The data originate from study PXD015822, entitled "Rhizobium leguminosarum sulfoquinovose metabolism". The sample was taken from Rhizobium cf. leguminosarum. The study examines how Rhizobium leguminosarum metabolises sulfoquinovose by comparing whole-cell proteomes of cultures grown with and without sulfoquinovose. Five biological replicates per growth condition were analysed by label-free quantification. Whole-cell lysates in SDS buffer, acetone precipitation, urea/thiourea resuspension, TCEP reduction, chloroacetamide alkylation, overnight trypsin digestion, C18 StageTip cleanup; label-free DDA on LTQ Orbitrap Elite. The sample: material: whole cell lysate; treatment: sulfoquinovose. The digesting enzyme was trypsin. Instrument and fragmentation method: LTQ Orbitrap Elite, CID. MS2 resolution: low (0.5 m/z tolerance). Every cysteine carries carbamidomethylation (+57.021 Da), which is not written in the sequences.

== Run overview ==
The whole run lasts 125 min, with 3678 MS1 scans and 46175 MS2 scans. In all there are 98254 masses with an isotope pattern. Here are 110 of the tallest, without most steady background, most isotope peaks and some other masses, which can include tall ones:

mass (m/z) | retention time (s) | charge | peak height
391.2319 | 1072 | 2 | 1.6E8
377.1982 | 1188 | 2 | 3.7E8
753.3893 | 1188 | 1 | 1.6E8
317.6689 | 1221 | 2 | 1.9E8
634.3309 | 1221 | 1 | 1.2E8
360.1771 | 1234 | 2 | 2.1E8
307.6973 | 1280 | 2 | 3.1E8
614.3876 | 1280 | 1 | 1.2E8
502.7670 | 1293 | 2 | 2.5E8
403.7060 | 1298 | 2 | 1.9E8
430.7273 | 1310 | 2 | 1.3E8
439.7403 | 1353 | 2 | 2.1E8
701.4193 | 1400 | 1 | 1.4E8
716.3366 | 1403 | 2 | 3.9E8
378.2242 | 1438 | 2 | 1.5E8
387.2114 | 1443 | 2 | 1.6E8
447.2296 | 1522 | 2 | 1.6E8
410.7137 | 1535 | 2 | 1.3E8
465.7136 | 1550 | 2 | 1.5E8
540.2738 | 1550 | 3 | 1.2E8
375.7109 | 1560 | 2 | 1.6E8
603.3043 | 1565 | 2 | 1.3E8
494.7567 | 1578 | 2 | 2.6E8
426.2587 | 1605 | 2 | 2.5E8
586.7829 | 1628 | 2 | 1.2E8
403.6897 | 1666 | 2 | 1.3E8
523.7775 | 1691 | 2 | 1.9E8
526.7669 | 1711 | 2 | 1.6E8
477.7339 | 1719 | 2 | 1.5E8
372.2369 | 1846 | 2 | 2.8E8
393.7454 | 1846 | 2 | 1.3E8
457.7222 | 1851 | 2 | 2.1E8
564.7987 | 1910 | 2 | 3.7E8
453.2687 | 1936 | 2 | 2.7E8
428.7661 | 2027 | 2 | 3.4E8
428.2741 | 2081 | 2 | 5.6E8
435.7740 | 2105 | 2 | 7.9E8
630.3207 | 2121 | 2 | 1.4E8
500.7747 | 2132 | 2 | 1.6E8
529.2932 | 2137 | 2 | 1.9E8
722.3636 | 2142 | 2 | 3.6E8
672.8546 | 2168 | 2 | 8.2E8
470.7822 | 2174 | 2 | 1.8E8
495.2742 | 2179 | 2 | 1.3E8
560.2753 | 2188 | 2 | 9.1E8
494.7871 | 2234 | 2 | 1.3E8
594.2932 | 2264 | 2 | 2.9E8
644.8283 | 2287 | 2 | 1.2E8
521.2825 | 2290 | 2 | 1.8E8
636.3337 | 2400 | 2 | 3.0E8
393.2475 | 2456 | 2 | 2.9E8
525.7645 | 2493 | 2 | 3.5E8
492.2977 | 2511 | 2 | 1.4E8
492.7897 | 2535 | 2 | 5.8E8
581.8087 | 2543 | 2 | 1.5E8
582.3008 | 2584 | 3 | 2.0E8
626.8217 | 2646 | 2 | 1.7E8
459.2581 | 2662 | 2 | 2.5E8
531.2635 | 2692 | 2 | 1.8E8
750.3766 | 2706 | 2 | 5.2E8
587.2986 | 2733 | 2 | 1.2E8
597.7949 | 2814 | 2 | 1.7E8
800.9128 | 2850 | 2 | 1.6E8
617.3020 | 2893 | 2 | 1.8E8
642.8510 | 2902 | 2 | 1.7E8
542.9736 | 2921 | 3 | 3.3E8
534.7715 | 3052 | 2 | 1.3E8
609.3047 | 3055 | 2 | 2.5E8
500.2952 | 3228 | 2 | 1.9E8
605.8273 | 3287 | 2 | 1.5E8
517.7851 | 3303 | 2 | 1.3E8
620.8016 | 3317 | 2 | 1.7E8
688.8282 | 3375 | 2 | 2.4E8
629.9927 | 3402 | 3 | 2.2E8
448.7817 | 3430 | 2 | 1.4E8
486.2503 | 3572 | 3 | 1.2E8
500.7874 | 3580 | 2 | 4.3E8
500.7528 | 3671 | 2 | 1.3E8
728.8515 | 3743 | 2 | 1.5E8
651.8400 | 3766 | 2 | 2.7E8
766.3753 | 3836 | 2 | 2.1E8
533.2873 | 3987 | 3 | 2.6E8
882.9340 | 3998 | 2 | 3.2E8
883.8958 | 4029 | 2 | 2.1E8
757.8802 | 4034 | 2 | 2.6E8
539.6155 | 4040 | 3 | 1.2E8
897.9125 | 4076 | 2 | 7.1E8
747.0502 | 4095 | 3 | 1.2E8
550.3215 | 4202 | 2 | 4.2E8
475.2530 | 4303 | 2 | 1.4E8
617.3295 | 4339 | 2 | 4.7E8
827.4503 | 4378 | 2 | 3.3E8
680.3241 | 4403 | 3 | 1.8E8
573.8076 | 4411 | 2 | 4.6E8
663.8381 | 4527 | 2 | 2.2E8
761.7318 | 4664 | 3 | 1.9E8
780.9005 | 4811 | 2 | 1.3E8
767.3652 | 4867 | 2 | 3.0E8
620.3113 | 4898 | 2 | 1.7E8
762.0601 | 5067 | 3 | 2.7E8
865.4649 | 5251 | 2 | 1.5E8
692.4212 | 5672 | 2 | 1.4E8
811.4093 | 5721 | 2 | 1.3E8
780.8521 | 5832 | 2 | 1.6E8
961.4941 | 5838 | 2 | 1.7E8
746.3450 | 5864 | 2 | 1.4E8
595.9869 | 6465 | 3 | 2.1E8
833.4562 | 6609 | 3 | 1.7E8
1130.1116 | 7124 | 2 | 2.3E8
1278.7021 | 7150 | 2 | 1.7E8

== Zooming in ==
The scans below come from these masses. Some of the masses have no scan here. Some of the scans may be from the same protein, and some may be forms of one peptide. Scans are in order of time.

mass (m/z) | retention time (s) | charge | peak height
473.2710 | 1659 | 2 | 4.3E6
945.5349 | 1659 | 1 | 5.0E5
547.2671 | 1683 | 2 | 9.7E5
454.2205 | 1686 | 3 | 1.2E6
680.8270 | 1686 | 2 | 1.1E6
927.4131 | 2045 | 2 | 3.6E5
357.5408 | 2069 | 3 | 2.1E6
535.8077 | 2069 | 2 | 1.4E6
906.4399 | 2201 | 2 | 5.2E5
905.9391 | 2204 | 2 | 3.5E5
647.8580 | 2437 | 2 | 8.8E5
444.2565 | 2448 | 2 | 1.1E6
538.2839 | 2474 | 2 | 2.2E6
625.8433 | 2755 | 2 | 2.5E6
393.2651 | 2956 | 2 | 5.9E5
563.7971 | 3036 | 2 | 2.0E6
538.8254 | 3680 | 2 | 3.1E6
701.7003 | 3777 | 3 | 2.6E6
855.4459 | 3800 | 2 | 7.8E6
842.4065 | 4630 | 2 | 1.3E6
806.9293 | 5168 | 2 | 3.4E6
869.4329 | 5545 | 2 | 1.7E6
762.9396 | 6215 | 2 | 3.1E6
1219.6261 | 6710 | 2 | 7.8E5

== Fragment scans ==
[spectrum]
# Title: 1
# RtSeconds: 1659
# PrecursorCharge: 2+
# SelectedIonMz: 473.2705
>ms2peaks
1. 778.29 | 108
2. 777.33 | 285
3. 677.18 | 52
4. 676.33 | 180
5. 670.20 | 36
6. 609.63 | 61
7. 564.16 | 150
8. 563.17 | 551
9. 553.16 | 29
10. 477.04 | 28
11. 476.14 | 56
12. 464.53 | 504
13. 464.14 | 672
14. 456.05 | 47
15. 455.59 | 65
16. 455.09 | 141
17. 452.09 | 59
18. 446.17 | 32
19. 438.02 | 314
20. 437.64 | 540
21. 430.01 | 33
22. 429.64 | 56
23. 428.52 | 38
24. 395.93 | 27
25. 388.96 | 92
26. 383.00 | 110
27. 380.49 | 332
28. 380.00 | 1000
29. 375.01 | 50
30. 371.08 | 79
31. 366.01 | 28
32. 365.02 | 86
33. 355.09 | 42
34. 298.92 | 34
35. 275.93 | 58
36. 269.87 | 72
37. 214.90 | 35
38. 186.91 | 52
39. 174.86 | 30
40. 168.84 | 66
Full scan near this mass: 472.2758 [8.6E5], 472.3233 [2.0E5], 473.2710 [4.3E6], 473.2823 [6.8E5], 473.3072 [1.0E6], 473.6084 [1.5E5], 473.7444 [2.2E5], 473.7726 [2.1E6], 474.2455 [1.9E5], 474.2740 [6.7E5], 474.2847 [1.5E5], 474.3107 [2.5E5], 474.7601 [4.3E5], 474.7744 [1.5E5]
Matched peaks:
- y1, 174.86
- y2, 275.93
- y3, 375.01
- y4, 476.14
- y5, 563.17
- y6, 676.33
- y7, 777.33
- y7^2, 388.96
- y8^2, 437.64
- b2, 168.84
- b3, 269.87
- b4, 383.00
- b7, 670.20
- b4-H2O, 365.02
- b5-H2O, 452.09
- b6-H2O, 553.16
- a4, 355.09
- precursor-H2O^2, 464.14
- b4-H2O M+1, 366.01
- y5 M+1, 564.16
- y6 M+1, 677.18
- y7 M+1, 778.29
Peptide candidates: {"APTLSTVTR": "99%"}

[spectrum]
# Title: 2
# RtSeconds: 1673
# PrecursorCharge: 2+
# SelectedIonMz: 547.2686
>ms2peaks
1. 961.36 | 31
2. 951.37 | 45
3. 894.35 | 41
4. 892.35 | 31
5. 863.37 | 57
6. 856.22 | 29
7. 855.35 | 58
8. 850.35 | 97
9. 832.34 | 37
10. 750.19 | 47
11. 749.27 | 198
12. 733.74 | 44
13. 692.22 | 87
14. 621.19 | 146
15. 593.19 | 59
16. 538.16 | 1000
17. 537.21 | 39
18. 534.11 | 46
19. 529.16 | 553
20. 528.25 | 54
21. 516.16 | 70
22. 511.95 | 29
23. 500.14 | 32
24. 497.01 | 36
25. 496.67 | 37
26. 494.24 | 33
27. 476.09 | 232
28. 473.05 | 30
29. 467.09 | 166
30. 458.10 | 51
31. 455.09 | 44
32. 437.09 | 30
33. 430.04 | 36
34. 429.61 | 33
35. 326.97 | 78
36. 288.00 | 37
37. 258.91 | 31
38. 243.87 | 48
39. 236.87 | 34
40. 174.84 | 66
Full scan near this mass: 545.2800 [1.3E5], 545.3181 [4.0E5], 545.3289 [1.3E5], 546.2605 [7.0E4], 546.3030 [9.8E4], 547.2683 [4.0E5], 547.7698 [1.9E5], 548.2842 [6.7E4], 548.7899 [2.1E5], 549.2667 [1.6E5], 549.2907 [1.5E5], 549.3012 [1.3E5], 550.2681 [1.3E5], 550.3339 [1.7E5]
Matched peaks:
- y2, 288.00
- y4, 534.11
- y5, 621.19
- y6, 692.22
- y7, 749.27
- y8, 850.35
- y9, 951.37
- y9^2, 476.09
- b6, 473.05
- y4-H2O, 516.16
- y8-H2O, 832.34
- y9-H2O^2, 467.09
- b4-H2O, 326.97
- b6-H2O, 455.09
- precursor-H2O^2, 538.16
- y7 M+1, 750.19
Peptide candidates: {"AATTGASDMLR": "99%"}

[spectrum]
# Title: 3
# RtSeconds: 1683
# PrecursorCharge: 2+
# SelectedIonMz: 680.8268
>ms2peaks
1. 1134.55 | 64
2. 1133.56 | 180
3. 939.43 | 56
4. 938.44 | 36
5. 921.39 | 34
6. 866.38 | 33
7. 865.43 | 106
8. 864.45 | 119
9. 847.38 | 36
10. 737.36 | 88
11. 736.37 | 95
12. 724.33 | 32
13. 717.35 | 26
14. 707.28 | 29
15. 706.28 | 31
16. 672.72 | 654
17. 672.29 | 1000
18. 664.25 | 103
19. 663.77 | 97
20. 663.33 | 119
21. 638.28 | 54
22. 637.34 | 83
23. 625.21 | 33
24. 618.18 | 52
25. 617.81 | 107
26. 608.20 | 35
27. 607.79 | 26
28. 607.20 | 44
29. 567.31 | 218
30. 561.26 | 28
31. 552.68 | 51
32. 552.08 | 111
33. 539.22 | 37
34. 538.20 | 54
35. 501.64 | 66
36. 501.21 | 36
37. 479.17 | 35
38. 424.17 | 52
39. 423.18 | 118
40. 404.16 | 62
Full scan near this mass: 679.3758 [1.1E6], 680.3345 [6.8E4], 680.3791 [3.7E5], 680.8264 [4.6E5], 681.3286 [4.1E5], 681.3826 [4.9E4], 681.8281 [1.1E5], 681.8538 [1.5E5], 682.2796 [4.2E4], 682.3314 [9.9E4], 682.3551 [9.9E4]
Matched peaks:
- y3, 423.18
- y4, 538.20
- y5, 637.34
- y6, 736.37
- y7, 864.45
- y8^2, 501.21
- y9^2, 552.08
- b5, 625.21
- b6, 724.33
- b8, 938.44
- y7-NH3, 847.38
- b4-H2O, 479.17
- b5-H2O, 607.20
- b6-H2O, 706.28
- b8-NH3, 921.39
- precursor-H2O^2, 672.29
- precursor-NH3^2, 672.72
Peptide candidates: {"EETHQVVDTFR": "99%"}

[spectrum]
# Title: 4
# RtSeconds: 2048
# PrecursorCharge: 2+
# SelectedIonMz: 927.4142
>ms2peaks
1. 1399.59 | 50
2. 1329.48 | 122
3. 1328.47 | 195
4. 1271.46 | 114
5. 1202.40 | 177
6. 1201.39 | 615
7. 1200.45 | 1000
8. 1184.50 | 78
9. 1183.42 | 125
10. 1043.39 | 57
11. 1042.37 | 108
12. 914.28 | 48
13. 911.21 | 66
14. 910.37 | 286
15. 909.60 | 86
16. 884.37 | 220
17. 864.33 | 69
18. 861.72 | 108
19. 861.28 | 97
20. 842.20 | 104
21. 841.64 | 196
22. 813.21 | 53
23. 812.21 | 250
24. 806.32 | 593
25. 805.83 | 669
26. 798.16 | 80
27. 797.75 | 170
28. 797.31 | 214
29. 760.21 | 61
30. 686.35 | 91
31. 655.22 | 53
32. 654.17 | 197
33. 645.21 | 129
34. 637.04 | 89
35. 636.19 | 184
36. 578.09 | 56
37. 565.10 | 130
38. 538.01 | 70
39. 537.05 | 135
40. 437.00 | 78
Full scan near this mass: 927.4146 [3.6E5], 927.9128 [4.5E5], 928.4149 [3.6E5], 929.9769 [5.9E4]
Matched peaks:
- y6, 578.09
- y8, 812.21
- y11, 1200.45
- y12, 1271.46
- y13, 1328.47
- y14, 1399.59
- y17^2, 805.83
- b9, 654.17
- b11, 914.28
- b12, 1042.37
- b19^2, 861.28
- y11-NH3, 1183.42
- b6-H2O, 437.00
- b8-H2O, 565.10
- b9-H2O, 636.19
- b9-H2O M+1, 637.04
- b9 M+1, 655.22
- y8 M+1, 813.21
- b12 M+1, 1043.39
- y11-NH3 M+1, 1184.50
- y11 M+1, 1201.39
- y13 M+1, 1329.48
Peptide candidates: {"GDAPGGAGAPYQPHPGGYAN": "99%"}

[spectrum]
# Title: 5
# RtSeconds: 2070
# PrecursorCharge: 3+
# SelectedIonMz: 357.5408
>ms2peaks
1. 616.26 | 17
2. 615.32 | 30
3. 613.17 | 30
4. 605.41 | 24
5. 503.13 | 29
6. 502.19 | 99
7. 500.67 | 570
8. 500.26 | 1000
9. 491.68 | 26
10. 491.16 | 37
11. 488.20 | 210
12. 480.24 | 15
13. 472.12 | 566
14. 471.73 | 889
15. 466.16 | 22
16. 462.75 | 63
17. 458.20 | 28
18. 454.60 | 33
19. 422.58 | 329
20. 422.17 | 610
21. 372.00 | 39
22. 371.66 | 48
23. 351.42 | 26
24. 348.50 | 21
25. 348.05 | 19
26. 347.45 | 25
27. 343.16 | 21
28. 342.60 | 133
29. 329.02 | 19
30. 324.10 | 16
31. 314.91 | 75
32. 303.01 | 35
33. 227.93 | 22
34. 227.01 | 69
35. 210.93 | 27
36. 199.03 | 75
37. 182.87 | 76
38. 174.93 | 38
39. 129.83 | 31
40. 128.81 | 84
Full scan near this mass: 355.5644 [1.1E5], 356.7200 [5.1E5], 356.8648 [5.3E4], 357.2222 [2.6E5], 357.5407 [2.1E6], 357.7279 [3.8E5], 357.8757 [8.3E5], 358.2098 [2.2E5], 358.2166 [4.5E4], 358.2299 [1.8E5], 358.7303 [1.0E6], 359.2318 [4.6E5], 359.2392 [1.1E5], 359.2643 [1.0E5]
Matched peaks:
- y1, 174.93
- y4, 458.20
- y5, 605.41
- y5^2, 303.01
- y6^2, 371.66
- y7^2, 422.17
- y8^2, 471.73
- y9^2, 500.26
- b2, 128.81
- b4, 329.02
- b5, 466.16
- b6, 613.17
Peptide candidates: {"AGVTHFVALR": "99%"}

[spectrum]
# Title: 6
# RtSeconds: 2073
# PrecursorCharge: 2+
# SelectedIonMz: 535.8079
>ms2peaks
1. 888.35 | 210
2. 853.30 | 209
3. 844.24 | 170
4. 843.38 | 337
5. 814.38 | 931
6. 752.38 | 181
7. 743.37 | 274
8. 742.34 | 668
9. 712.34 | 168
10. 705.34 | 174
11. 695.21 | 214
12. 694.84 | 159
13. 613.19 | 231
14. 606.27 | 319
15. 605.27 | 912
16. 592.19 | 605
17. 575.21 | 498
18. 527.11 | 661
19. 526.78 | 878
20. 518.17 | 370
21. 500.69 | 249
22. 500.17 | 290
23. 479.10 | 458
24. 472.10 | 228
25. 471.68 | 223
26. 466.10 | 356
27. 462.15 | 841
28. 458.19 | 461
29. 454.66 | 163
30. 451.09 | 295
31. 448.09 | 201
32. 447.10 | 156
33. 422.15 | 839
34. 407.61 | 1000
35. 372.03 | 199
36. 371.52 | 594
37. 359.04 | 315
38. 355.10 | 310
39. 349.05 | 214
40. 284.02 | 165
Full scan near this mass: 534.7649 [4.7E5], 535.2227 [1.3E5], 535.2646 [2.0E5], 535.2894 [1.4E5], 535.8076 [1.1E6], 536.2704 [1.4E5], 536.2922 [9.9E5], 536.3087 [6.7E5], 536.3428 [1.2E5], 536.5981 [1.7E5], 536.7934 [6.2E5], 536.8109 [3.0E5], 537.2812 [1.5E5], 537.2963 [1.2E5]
Same neutral mass as scan 5, in a different charge state and at about the same time. Shared peaks include that scan's b5, b6, y4, y5, y7^2, y8^2 and y9^2.
Matched peaks:
- y3, 359.04
- y4, 458.19
- y5, 605.27
- y6, 742.34
- y7, 843.38
- y7^2, 422.15
- y8^2, 471.68
- y9^2, 500.17
- b5, 466.10
- b6, 613.19
- b7, 712.34
- b5-H2O, 448.09
- precursor-H2O^2, 526.78
- y5 M+1, 606.27
- y6 M+1, 743.37
- y7 M+1, 844.24
Peptide candidates: {"AGVTHFVALR": "99%"}

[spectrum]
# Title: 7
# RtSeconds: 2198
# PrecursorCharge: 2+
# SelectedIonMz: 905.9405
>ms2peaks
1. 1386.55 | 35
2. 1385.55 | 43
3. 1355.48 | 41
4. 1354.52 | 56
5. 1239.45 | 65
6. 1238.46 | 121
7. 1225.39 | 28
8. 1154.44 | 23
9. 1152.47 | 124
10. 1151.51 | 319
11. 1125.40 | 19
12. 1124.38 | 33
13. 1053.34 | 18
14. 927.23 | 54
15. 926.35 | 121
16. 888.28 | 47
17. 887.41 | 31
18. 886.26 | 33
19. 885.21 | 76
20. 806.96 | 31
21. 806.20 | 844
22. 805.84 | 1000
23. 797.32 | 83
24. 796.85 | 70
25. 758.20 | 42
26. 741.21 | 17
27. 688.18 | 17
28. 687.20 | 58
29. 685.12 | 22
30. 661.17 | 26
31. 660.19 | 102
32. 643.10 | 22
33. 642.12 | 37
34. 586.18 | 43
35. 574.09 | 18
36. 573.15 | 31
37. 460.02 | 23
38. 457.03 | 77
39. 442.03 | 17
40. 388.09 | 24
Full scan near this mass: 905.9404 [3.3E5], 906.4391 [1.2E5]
Matched peaks:
- y4, 457.03
- y5, 586.18
- y6, 687.20
- y7, 758.20
- y9, 926.35
- y11, 1151.51
- y12, 1238.46
- y13, 1385.55
- y15^2, 805.84
- b5, 573.15
- b6, 660.19
- b8, 885.21
- b10, 1053.34
- b11, 1124.38
- b12, 1225.39
- b13, 1354.52
- y7-NH3, 741.21
- y15-H2O^2, 796.85
- b6-H2O, 642.12
- b6 M+1, 661.17
- y6 M+1, 688.18
- b8 M+1, 886.26
- y9 M+1, 927.23
- b11 M+1, 1125.40
- y11 M+1, 1152.47
- y12 M+1, 1239.45
- b13 M+1, 1355.48
- y13 M+1, 1386.55
Peptide candidates: {"AEPQFSPQPAATEPNAR": "99%"}

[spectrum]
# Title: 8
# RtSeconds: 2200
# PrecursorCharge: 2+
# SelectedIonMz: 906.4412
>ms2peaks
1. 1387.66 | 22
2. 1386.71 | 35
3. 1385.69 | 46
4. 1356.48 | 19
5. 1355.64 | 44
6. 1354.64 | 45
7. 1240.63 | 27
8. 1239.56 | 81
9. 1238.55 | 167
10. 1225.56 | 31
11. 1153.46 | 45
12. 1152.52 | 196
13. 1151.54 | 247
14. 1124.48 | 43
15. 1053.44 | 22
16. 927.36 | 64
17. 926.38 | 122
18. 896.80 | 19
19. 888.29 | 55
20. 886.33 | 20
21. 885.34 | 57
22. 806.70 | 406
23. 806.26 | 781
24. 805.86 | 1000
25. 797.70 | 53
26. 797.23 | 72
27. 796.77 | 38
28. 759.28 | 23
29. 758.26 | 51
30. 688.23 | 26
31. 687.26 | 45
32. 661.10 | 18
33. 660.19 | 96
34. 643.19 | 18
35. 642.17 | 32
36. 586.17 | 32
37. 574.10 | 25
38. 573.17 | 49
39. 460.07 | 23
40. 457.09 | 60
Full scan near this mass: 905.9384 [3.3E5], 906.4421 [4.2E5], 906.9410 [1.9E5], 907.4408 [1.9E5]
Matched peaks:
- y4, 457.09
- y5, 586.17
- y6, 687.26
- y7, 758.26
- y9, 926.38
- y11, 1151.54
- y12, 1238.55
- y13, 1385.69
- y15^2, 805.86
- b5, 573.17
- b6, 660.19
- b8, 885.34
- b10, 1053.44
- b11, 1124.48
- b12, 1225.56
- b13, 1354.64
- b6-H2O, 642.17
- b6 M+1, 661.10
- y6 M+1, 688.23
- y7 M+1, 759.28
- b8 M+1, 886.33
- y9 M+1, 927.36
- y11 M+1, 1152.52
- y12 M+1, 1239.56
- b13 M+1, 1355.64
- y13 M+1, 1386.71
Peptide candidates: {"AEPQFSPQPAATEPNAR selected as M+1": "99%"}

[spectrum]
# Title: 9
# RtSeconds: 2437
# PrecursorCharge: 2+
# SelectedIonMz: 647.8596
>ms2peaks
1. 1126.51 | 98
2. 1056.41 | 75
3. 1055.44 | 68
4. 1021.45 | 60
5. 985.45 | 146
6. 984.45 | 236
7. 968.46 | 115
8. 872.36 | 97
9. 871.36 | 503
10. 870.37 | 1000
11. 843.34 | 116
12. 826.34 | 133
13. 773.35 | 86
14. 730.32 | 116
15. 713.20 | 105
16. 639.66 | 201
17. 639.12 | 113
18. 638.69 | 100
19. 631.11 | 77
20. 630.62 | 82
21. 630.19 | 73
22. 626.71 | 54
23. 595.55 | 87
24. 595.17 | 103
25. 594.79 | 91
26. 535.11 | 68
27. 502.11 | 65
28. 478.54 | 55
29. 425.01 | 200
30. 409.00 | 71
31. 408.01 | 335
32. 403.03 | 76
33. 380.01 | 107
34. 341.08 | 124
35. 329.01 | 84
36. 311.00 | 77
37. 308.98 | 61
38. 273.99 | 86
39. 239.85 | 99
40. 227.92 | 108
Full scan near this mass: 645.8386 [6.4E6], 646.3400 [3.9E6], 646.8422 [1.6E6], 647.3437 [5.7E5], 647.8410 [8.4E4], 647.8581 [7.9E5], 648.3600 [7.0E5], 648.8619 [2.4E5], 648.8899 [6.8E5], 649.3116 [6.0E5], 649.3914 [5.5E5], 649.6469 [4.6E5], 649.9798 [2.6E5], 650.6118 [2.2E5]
Matched peaks:
- y2, 273.99
- y3, 403.03
- y4, 502.11
- y7, 773.35
- y8, 870.37
- y9, 984.45
- y10, 1055.44
- y11, 1126.51
- b4, 311.00
- b5, 425.01
- b11, 1021.45
- b5-NH3, 408.01
- precursor-H2O^2, 638.69
- b5-NH3 M+1, 409.00
- y8 M+1, 871.36
- y9 M+1, 985.45
Peptide candidates: {"PAAANPGTIVEVR": "99%"}

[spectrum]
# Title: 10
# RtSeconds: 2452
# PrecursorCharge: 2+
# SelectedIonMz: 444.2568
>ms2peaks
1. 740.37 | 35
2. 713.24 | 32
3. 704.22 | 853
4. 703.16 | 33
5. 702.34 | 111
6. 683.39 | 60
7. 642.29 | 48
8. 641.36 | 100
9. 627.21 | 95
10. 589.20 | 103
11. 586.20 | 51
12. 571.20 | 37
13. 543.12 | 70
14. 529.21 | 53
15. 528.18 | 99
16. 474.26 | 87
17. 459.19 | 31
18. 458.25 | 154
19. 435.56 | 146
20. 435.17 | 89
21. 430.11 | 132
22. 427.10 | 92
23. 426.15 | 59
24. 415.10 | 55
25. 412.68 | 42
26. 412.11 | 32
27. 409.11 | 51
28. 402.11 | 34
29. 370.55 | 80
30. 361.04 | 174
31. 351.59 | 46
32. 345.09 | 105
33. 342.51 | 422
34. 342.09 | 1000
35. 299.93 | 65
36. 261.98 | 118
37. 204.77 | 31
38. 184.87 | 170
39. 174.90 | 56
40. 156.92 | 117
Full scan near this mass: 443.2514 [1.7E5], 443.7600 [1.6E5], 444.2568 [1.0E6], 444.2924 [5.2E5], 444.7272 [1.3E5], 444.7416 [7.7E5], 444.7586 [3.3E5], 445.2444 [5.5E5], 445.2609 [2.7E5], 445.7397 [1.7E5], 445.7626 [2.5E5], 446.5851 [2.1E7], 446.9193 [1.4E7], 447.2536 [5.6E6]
Matched peaks:
- y1, 174.90
- y3, 345.09
- y4, 458.25
- y7, 683.39
- y7^2, 342.09
- y8, 740.37
- b5, 430.11
- b6, 543.12
- b8, 713.24
- y1-H2O, 156.92
- b5-H2O, 412.11
- a5, 402.11
- precursor-H2O^2, 435.17
- y4 M+1, 459.19
Peptide candidates: {"FGPGAIAVR": "99%"}

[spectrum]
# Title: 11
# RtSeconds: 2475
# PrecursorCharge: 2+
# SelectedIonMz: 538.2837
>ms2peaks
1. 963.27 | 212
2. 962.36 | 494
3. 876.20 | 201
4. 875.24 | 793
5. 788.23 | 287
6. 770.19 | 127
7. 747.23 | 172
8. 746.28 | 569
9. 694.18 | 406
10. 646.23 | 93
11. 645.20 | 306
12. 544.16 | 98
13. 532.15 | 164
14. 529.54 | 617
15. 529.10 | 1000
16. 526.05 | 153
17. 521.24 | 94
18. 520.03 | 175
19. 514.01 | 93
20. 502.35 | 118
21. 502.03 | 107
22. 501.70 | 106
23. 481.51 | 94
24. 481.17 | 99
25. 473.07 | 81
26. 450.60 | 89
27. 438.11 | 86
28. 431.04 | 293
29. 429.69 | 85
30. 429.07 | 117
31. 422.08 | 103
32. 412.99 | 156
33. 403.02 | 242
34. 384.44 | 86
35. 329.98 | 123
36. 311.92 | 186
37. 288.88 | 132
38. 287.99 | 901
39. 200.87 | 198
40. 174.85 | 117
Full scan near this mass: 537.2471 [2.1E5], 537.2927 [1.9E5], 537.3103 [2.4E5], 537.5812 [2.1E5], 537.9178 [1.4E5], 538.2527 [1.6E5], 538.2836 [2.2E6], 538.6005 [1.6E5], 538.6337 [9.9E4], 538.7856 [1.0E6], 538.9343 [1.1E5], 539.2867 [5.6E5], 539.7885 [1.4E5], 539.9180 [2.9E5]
Matched peaks:
- y1, 174.85
- y2, 287.99
- y3, 403.02
- y4, 532.15
- y5, 645.20
- y6, 746.28
- y7, 875.24
- y7^2, 438.11
- y8, 962.36
- y8^2, 481.51
- b2, 200.87
- b3, 329.98
- b4, 431.04
- b5, 544.16
- b7, 788.23
- b3-H2O, 311.92
- b4-H2O, 412.99
- b5-H2O, 526.05
- b7-H2O, 770.19
- precursor-H2O^2, 529.10
- y5 M+1, 646.23
- y6 M+1, 747.23
- y7 M+1, 876.20
- y8 M+1, 963.27
Peptide candidates: {"LSETLEDIR": "50%", "ISETLEDIR": "50%"}
The sequence fits with Ile and with Leu.

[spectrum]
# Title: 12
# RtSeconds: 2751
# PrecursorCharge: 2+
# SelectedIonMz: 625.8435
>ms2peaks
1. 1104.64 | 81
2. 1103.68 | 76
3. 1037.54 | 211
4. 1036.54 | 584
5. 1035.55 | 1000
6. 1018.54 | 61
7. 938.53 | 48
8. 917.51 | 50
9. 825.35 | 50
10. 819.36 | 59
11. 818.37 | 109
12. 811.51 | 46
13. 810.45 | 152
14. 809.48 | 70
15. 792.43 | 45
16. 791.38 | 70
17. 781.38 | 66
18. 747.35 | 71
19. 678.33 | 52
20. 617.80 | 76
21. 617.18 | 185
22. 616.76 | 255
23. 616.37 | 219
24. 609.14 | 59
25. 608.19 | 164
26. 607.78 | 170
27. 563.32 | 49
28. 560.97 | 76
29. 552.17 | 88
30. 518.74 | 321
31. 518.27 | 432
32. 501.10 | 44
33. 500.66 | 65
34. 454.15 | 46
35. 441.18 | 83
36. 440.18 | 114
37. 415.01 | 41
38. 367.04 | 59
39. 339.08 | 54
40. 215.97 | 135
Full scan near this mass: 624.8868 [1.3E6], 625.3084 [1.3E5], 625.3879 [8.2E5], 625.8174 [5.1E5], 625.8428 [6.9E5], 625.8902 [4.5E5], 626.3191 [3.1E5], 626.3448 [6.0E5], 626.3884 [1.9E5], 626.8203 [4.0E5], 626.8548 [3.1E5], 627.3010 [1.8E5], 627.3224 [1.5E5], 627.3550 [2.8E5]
Matched peaks:
- y5, 563.32
- y6, 678.33
- y7, 791.38
- y8, 938.53
- y9, 1035.55
- y9^2, 518.27
- b2, 215.97
- b10, 1104.64
- y9-NH3, 1018.54
- a7, 747.35
- precursor-H2O^2, 616.76
- y7 M+1, 792.43
- y9 M+1, 1036.54
Peptide candidates: {"SKPFLDSMVVK": "99%"}

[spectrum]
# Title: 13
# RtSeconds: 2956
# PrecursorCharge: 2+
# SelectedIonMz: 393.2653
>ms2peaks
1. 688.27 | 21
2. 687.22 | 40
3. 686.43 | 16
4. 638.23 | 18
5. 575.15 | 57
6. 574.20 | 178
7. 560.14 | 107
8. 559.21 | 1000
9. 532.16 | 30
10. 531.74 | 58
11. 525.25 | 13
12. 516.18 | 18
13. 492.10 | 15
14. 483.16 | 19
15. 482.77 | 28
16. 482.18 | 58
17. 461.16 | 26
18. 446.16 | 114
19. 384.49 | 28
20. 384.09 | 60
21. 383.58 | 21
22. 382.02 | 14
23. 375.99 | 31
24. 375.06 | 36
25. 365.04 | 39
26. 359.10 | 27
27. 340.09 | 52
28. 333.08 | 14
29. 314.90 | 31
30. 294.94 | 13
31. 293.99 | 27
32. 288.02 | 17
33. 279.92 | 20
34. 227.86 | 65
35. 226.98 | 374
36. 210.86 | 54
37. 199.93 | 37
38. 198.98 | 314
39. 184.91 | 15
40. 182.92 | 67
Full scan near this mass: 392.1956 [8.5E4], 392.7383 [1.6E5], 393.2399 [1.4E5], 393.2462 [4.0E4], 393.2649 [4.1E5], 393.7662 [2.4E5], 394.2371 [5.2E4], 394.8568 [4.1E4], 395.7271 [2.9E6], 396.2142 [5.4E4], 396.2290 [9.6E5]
Matched peaks:
- y3, 359.10
- y4, 446.16
- y5, 559.21
- b2, 226.98
- b3, 340.09
- a2, 198.98
- precursor-H2O^2, 384.09
- y5 M+1, 560.14
Peptide candidates: {"LILSAIR": "75%"}

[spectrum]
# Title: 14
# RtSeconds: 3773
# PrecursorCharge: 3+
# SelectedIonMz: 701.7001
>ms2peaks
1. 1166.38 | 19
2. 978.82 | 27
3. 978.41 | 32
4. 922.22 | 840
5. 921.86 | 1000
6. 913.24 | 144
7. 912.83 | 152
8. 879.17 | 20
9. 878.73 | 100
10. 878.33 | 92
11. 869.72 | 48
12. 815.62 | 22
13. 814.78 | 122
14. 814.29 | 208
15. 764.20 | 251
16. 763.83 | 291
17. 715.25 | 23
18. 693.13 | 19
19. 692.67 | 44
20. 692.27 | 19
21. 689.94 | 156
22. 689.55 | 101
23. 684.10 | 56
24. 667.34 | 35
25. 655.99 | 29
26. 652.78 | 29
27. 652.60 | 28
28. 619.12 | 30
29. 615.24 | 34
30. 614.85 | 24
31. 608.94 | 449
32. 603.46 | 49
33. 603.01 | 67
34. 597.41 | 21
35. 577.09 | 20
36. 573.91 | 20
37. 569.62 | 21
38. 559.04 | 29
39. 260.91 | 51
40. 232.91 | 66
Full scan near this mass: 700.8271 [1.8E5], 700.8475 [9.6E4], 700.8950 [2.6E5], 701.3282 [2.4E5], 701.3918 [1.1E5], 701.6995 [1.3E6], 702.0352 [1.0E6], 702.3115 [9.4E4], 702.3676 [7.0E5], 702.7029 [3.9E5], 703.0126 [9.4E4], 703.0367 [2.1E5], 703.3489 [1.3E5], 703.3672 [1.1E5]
Matched peaks:
- y14^2, 715.25
- y15^2, 763.83
- y16^2, 814.29
- y17^2, 878.73
- y18^2, 921.86
- y19^2, 978.41
- y19^3, 652.78
- y18-H2O^2, 912.83
Peptide candidates: {"FLSQTPLATASHLTCVGATK": "90%"}

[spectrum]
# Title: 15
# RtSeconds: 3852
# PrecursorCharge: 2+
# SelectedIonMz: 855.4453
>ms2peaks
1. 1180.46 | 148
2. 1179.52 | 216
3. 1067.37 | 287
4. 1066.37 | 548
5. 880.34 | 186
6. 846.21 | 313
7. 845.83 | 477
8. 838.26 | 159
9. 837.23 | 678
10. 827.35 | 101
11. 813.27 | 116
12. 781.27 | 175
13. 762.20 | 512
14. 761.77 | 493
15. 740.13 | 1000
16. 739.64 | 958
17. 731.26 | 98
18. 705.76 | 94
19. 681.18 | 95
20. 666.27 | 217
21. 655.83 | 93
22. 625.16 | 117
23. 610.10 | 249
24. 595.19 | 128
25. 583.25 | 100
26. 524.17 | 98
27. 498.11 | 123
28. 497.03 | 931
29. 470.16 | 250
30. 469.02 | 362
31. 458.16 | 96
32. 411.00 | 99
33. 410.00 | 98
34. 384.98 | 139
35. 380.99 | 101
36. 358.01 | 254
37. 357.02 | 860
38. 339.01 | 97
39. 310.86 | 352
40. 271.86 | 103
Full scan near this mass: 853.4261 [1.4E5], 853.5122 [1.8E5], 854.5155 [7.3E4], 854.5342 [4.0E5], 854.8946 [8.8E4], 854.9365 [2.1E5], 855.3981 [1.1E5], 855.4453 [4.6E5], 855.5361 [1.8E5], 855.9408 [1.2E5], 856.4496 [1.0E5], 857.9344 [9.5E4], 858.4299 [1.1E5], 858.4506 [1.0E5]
Matched peaks:
- y4, 458.16
- y5, 595.19
- y6, 666.27
- y7, 781.27
- y8, 880.34
- y10, 1066.37
- y11, 1179.52
- y12^2, 655.83
- y14^2, 740.13
- b4-H2O, 380.99
- b6-H2O, 625.16
- precursor-H2O^2, 845.83
- y10 M+1, 1067.37
- y11 M+1, 1180.46
Peptide candidates: {"ETPAMLGEVDAHGLIR selected as M+1": "90%"}

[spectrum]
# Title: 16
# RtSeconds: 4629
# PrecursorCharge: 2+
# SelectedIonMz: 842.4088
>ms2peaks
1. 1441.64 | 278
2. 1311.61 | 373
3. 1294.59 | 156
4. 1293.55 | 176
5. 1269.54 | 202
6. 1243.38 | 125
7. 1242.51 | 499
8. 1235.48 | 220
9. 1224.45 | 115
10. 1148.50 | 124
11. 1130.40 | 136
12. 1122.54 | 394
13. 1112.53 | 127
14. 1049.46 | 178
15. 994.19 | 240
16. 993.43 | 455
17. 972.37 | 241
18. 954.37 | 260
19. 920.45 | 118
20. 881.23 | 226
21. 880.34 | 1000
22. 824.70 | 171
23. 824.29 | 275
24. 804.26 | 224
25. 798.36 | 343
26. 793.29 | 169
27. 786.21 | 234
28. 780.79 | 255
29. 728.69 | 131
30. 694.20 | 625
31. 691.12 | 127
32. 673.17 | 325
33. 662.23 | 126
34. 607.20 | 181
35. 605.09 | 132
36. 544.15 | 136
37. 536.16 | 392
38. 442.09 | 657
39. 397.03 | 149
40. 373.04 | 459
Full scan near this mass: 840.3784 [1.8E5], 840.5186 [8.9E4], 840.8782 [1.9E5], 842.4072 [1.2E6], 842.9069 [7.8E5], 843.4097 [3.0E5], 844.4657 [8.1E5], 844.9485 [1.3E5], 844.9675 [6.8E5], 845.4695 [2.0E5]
Matched peaks:
- y3, 373.04
- y4, 536.16
- y5, 607.20
- y6, 694.20
- y7, 793.29
- y8, 880.34
- y9, 993.43
- y10, 1122.54
- y11, 1269.54
- y13, 1441.64
- b6, 691.12
- b7, 804.26
- b11, 1148.50
- b12, 1311.61
- b4-H2O, 397.03
- b5-H2O, 544.15
- b6-H2O, 673.17
- b7-H2O, 786.21
- b9-H2O, 972.37
- b11-H2O, 1130.40
- b12-H2O, 1293.55
- a10, 1049.46
- y8 M+1, 881.23
- b12-H2O M+1, 1294.59
Peptide candidates: {"EIGDFEISVSAYPEK": "99%"}

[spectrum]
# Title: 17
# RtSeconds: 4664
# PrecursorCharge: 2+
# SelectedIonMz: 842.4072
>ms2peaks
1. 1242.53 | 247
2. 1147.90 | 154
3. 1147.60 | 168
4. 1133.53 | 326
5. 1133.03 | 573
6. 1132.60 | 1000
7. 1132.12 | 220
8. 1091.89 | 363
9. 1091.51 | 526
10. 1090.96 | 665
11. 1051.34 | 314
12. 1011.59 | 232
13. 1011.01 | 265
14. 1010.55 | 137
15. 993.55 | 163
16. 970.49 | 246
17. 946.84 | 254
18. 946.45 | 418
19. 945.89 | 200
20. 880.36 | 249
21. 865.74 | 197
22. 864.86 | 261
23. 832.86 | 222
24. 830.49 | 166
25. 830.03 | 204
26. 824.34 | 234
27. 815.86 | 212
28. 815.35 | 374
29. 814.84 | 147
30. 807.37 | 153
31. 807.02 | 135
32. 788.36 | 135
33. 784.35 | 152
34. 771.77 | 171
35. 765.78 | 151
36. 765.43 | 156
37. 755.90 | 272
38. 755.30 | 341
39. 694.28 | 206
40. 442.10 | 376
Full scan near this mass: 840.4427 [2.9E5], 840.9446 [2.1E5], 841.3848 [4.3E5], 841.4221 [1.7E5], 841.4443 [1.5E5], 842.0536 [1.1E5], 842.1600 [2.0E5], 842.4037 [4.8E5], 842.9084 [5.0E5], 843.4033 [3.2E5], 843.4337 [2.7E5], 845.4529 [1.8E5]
Same precursor as scan 16. Shared peaks include scan 16's y6, y8 and y9.
Matched peaks:
- y6, 694.28
- y8, 880.36
- y9, 993.55
Peptide candidates: {"EIGDFEISVSAYPEK": "60%"}

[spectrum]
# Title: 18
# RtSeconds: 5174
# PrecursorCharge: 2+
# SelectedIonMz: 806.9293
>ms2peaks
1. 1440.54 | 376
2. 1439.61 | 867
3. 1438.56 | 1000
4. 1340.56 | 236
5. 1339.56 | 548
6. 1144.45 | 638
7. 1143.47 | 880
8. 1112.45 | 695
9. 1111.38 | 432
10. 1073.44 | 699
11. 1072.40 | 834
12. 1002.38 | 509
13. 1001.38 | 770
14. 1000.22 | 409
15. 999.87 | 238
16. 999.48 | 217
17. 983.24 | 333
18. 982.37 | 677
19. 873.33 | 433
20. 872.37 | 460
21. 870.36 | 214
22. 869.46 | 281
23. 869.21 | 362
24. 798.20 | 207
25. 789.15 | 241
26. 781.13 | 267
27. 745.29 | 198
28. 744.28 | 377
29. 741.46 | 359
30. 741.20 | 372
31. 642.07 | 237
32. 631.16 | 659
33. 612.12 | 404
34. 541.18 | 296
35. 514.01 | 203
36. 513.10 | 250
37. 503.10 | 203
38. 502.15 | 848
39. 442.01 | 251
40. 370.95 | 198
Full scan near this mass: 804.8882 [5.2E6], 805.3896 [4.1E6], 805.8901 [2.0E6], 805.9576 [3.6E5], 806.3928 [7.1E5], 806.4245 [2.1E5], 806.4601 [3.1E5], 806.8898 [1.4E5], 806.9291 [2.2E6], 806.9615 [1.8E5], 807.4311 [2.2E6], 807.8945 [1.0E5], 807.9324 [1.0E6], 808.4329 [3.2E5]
Matched peaks:
- y4, 502.15
- y5, 631.16
- y6, 744.28
- y7, 872.37
- y8, 1001.38
- y9, 1072.40
- y10, 1143.47
- b4, 370.95
- b6, 541.18
- b7, 612.12
- b8, 741.20
- b9, 869.21
- b10, 982.37
- b11, 1111.38
- b13, 1339.56
- b14, 1438.56
- a5, 442.01
- a6, 513.10
- y4 M+1, 503.10
- y6 M+1, 745.29
- b10 M+1, 983.24
- y8 M+1, 1002.38
- y9 M+1, 1073.44
- y10 M+1, 1144.45
- b13 M+1, 1340.56
- b14 M+1, 1439.61
Peptide candidates: {"VAAEVAAEQIEDLVR": "99%"}

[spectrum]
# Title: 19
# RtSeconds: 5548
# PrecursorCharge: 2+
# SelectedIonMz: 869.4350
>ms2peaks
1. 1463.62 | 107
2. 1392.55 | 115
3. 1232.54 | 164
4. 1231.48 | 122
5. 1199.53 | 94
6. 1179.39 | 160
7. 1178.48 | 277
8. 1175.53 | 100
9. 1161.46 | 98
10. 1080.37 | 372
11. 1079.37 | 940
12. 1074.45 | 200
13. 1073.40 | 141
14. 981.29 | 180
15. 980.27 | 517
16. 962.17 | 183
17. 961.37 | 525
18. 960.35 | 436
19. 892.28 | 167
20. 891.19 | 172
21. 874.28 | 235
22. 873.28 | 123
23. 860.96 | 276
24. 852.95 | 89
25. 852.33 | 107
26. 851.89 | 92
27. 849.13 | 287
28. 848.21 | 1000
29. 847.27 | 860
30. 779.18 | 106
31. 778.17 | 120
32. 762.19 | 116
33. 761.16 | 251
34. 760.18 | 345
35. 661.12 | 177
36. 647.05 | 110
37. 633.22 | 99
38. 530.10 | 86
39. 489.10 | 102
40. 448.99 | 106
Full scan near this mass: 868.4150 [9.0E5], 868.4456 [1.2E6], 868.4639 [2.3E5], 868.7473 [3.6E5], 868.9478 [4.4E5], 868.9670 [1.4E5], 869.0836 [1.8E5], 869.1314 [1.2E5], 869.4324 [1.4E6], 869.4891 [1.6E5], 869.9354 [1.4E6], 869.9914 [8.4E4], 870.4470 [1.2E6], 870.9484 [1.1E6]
Matched peaks:
- y7, 847.27
- y8, 960.35
- y9, 1073.40
- y11, 1231.48
- b8, 778.17
- b9, 891.19
- y5-H2O, 661.12
- b5-H2O, 489.10
- b7-H2O, 647.05
- b9-H2O, 873.28
- a12, 1178.48
- y14^2 or b8-H2O, 760.18
Peptide candidates: {"FAGACGTIIPAFLDER": "90%"}

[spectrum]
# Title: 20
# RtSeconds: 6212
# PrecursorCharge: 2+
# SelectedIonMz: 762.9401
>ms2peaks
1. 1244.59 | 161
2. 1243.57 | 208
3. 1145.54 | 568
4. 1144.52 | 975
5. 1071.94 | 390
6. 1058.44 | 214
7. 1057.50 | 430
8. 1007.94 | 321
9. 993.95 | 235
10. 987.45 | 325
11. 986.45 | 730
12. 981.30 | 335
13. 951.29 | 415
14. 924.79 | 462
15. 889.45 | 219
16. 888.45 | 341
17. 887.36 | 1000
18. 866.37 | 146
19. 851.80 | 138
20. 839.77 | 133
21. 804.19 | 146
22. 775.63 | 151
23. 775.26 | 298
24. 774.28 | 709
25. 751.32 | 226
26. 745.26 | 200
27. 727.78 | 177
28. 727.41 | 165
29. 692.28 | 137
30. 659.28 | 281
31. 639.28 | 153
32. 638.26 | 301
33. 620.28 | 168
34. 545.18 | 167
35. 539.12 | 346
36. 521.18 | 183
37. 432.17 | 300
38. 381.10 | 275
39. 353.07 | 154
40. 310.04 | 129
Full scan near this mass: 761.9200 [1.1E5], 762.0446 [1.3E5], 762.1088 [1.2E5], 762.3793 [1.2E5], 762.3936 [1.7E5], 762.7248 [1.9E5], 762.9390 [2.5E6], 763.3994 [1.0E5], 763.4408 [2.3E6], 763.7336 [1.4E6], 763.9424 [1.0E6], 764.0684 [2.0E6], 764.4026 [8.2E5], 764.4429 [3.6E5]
Matched peaks:
- y4, 432.17
- y5, 545.18
- y6, 659.28
- y7, 774.28
- y8, 887.36
- y9, 986.45
- y10, 1057.50
- y11, 1144.52
- y12, 1243.57
- y14^2, 727.78
- b4, 381.10
- b6, 539.12
- b7, 638.26
- b8, 751.32
- b9, 866.37
- b6-H2O, 521.18
- b7-H2O, 620.28
- a4, 353.07
- b7 M+1, 639.28
- y7 M+1, 775.26
- y8 M+1, 888.45
- y9 M+1, 987.45
- y10 M+1, 1058.44
- y11 M+1, 1145.54
- y12 M+1, 1244.59
Peptide candidates: {"APLVSAVLDNLGLSR": "65%", "APLVSAVLDNLGISR": "30%"}
The sequence fits with Ile and with Leu.

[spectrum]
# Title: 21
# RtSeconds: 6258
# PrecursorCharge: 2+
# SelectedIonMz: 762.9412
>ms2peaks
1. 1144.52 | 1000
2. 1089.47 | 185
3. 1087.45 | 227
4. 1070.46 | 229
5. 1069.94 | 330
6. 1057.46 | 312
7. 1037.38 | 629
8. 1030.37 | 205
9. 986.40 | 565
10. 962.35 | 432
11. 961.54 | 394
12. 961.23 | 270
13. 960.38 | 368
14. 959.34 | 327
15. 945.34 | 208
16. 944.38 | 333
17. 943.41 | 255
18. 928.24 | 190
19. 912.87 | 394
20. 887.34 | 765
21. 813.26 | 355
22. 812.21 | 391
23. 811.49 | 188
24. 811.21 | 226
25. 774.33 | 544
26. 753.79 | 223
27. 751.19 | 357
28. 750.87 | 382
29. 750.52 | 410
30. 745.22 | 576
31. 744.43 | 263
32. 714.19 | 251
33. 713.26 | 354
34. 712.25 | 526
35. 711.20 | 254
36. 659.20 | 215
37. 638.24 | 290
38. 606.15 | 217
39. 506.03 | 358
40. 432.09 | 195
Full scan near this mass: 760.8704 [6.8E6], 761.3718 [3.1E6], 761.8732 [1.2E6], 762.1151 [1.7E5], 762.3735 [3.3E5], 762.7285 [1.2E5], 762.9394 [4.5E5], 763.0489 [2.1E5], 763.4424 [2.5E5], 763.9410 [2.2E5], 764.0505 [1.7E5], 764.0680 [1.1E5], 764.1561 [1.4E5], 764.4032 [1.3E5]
Matched peaks:
- y4, 432.09
- y6, 659.20
- y7, 774.33
- y8, 887.34
- y9, 986.40
- y10, 1057.46
- y11, 1144.52
- b7, 638.24
- precursor-H2O^2, 753.79
Peptide candidates: {"APLVSAVLDNLGLSR": "65%", "APLVSAVLDNLGISR": "30%"}
The sequence fits with Ile and with Leu.

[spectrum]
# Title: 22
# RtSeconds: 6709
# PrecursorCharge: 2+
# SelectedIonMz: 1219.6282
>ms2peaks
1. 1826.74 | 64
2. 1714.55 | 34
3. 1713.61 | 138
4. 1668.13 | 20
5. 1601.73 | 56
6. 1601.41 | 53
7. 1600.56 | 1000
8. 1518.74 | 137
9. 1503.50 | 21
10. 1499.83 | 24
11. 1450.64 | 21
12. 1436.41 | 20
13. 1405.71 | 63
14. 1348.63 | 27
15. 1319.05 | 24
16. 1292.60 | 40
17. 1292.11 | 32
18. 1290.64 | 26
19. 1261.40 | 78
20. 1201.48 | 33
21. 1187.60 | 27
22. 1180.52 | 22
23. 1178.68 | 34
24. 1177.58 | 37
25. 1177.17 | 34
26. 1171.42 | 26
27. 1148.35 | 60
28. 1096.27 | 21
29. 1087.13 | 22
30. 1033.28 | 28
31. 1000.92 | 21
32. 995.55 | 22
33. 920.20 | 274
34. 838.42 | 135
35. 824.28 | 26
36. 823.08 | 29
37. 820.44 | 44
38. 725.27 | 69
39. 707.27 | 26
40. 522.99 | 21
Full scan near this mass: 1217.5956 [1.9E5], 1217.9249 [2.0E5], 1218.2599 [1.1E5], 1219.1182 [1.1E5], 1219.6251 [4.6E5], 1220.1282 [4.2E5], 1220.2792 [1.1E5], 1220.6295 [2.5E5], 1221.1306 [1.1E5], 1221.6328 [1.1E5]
Matched peaks:
- y6, 823.08
- y7, 920.20
- y8, 1033.28
- y9, 1148.35
- y10, 1261.40
- y12, 1503.50
- y13, 1600.56
- y14, 1713.61
- y15, 1826.74
- b7, 725.27
- b8, 838.42
- b11, 1177.58
- b12, 1290.64
- b13, 1405.71
- b14, 1518.74
- b7-H2O, 707.27
- b8-H2O, 820.44
- b11 M+1, 1178.68
- y13 M+1, 1601.41
- y14 M+1, 1714.55
Peptide candidates: {"LASQVLLIPEIIDIPEEDCDR": "90%"}

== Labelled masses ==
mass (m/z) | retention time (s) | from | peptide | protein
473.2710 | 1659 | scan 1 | APTLSTVTR | Methylenetetrahydrofolate reductase (A0A1B1C9Q2)
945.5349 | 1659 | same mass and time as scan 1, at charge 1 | APTLSTVTR | Methylenetetrahydrofolate reductase (A0A1B1C9Q2)
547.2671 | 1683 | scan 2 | AATTGASDMLR | mutL
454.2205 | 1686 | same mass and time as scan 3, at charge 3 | EETHQVVDTFR | Methylenetetrahydrofolate reductase (A0A1B1C9Q2)
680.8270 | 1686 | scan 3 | EETHQVVDTFR | Methylenetetrahydrofolate reductase (A0A1B1C9Q2)
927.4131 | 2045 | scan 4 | GDAPGGAGAPYQPHPGGYAN | Methylenetetrahydrofolate reductase (A0A1B1C9Q2)
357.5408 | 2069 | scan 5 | AGVTHFVALR | Methylenetetrahydrofolate reductase (A0A1B1C9Q2)
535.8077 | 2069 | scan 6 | AGVTHFVALR | Methylenetetrahydrofolate reductase (A0A1B1C9Q2)
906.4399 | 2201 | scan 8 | AEPQFSPQPAATEPNAR selected as M+1 | a variant or close relative of mutL
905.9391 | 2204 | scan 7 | AEPQFSPQPAATEPNAR | a variant or close relative of mutL
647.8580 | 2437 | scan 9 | PAAANPGTIVEVR | mutL
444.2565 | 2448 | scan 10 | FGPGAIAVR | mutL
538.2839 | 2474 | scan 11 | LSETLEDIR (I or L uncertain) | mutL
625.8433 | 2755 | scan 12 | SKPFLDSMVVK | Colicin V production protein (A0A154IJB4)
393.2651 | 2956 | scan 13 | LILSAIR (uncertain) | mutL, if the peptide is right
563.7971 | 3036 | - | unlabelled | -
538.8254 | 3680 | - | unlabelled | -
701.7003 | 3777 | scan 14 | FLSQTPLATASHLTCVGATK | Methylenetetrahydrofolate reductase (A0A1B1C9Q2)
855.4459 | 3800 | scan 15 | ETPAMLGEVDAHGLIR selected as M+1 | mutL
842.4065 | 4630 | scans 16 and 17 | EIGDFEISVSAYPEK | Methylenetetrahydrofolate reductase (A0A1B1C9Q2)
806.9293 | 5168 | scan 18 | VAAEVAAEQIEDLVR | Methylenetetrahydrofolate reductase (A0A1B1C9Q2)
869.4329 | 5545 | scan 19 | FAGACGTIIPAFLDER | Methylenetetrahydrofolate reductase (A0A1B1C9Q2)
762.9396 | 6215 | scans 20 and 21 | APLVSAVLDNLGLSR (I or L uncertain) | Methylenetetrahydrofolate reductase (A0A1B1C9Q2)
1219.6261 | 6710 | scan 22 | LASQVLLIPEIIDIPEEDCDR | a variant or close relative of mutL

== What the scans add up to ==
- Scans 1, 3, 4, 5, 6, 14, 16, 18, 19, 20 and 21: 9 peptides of Methylenetetrahydrofolate reductase (BA011_12485, A0A1B1C9Q2, Rhizobium leguminosarum). These scans cover residues 58-97, 99-128, 138-152, 220-235, 249-263 and 277-291 of its 301 residues. Scan 17 may belong here too.
- Scans 2, 7, 8, 9, 10, 11, 15 and 22: 7 peptides of DNA mismatch repair protein MutL (mutL, B5ZS00, Rhizobium leguminosarum) or of its close relatives. Scan 13 may belong here too.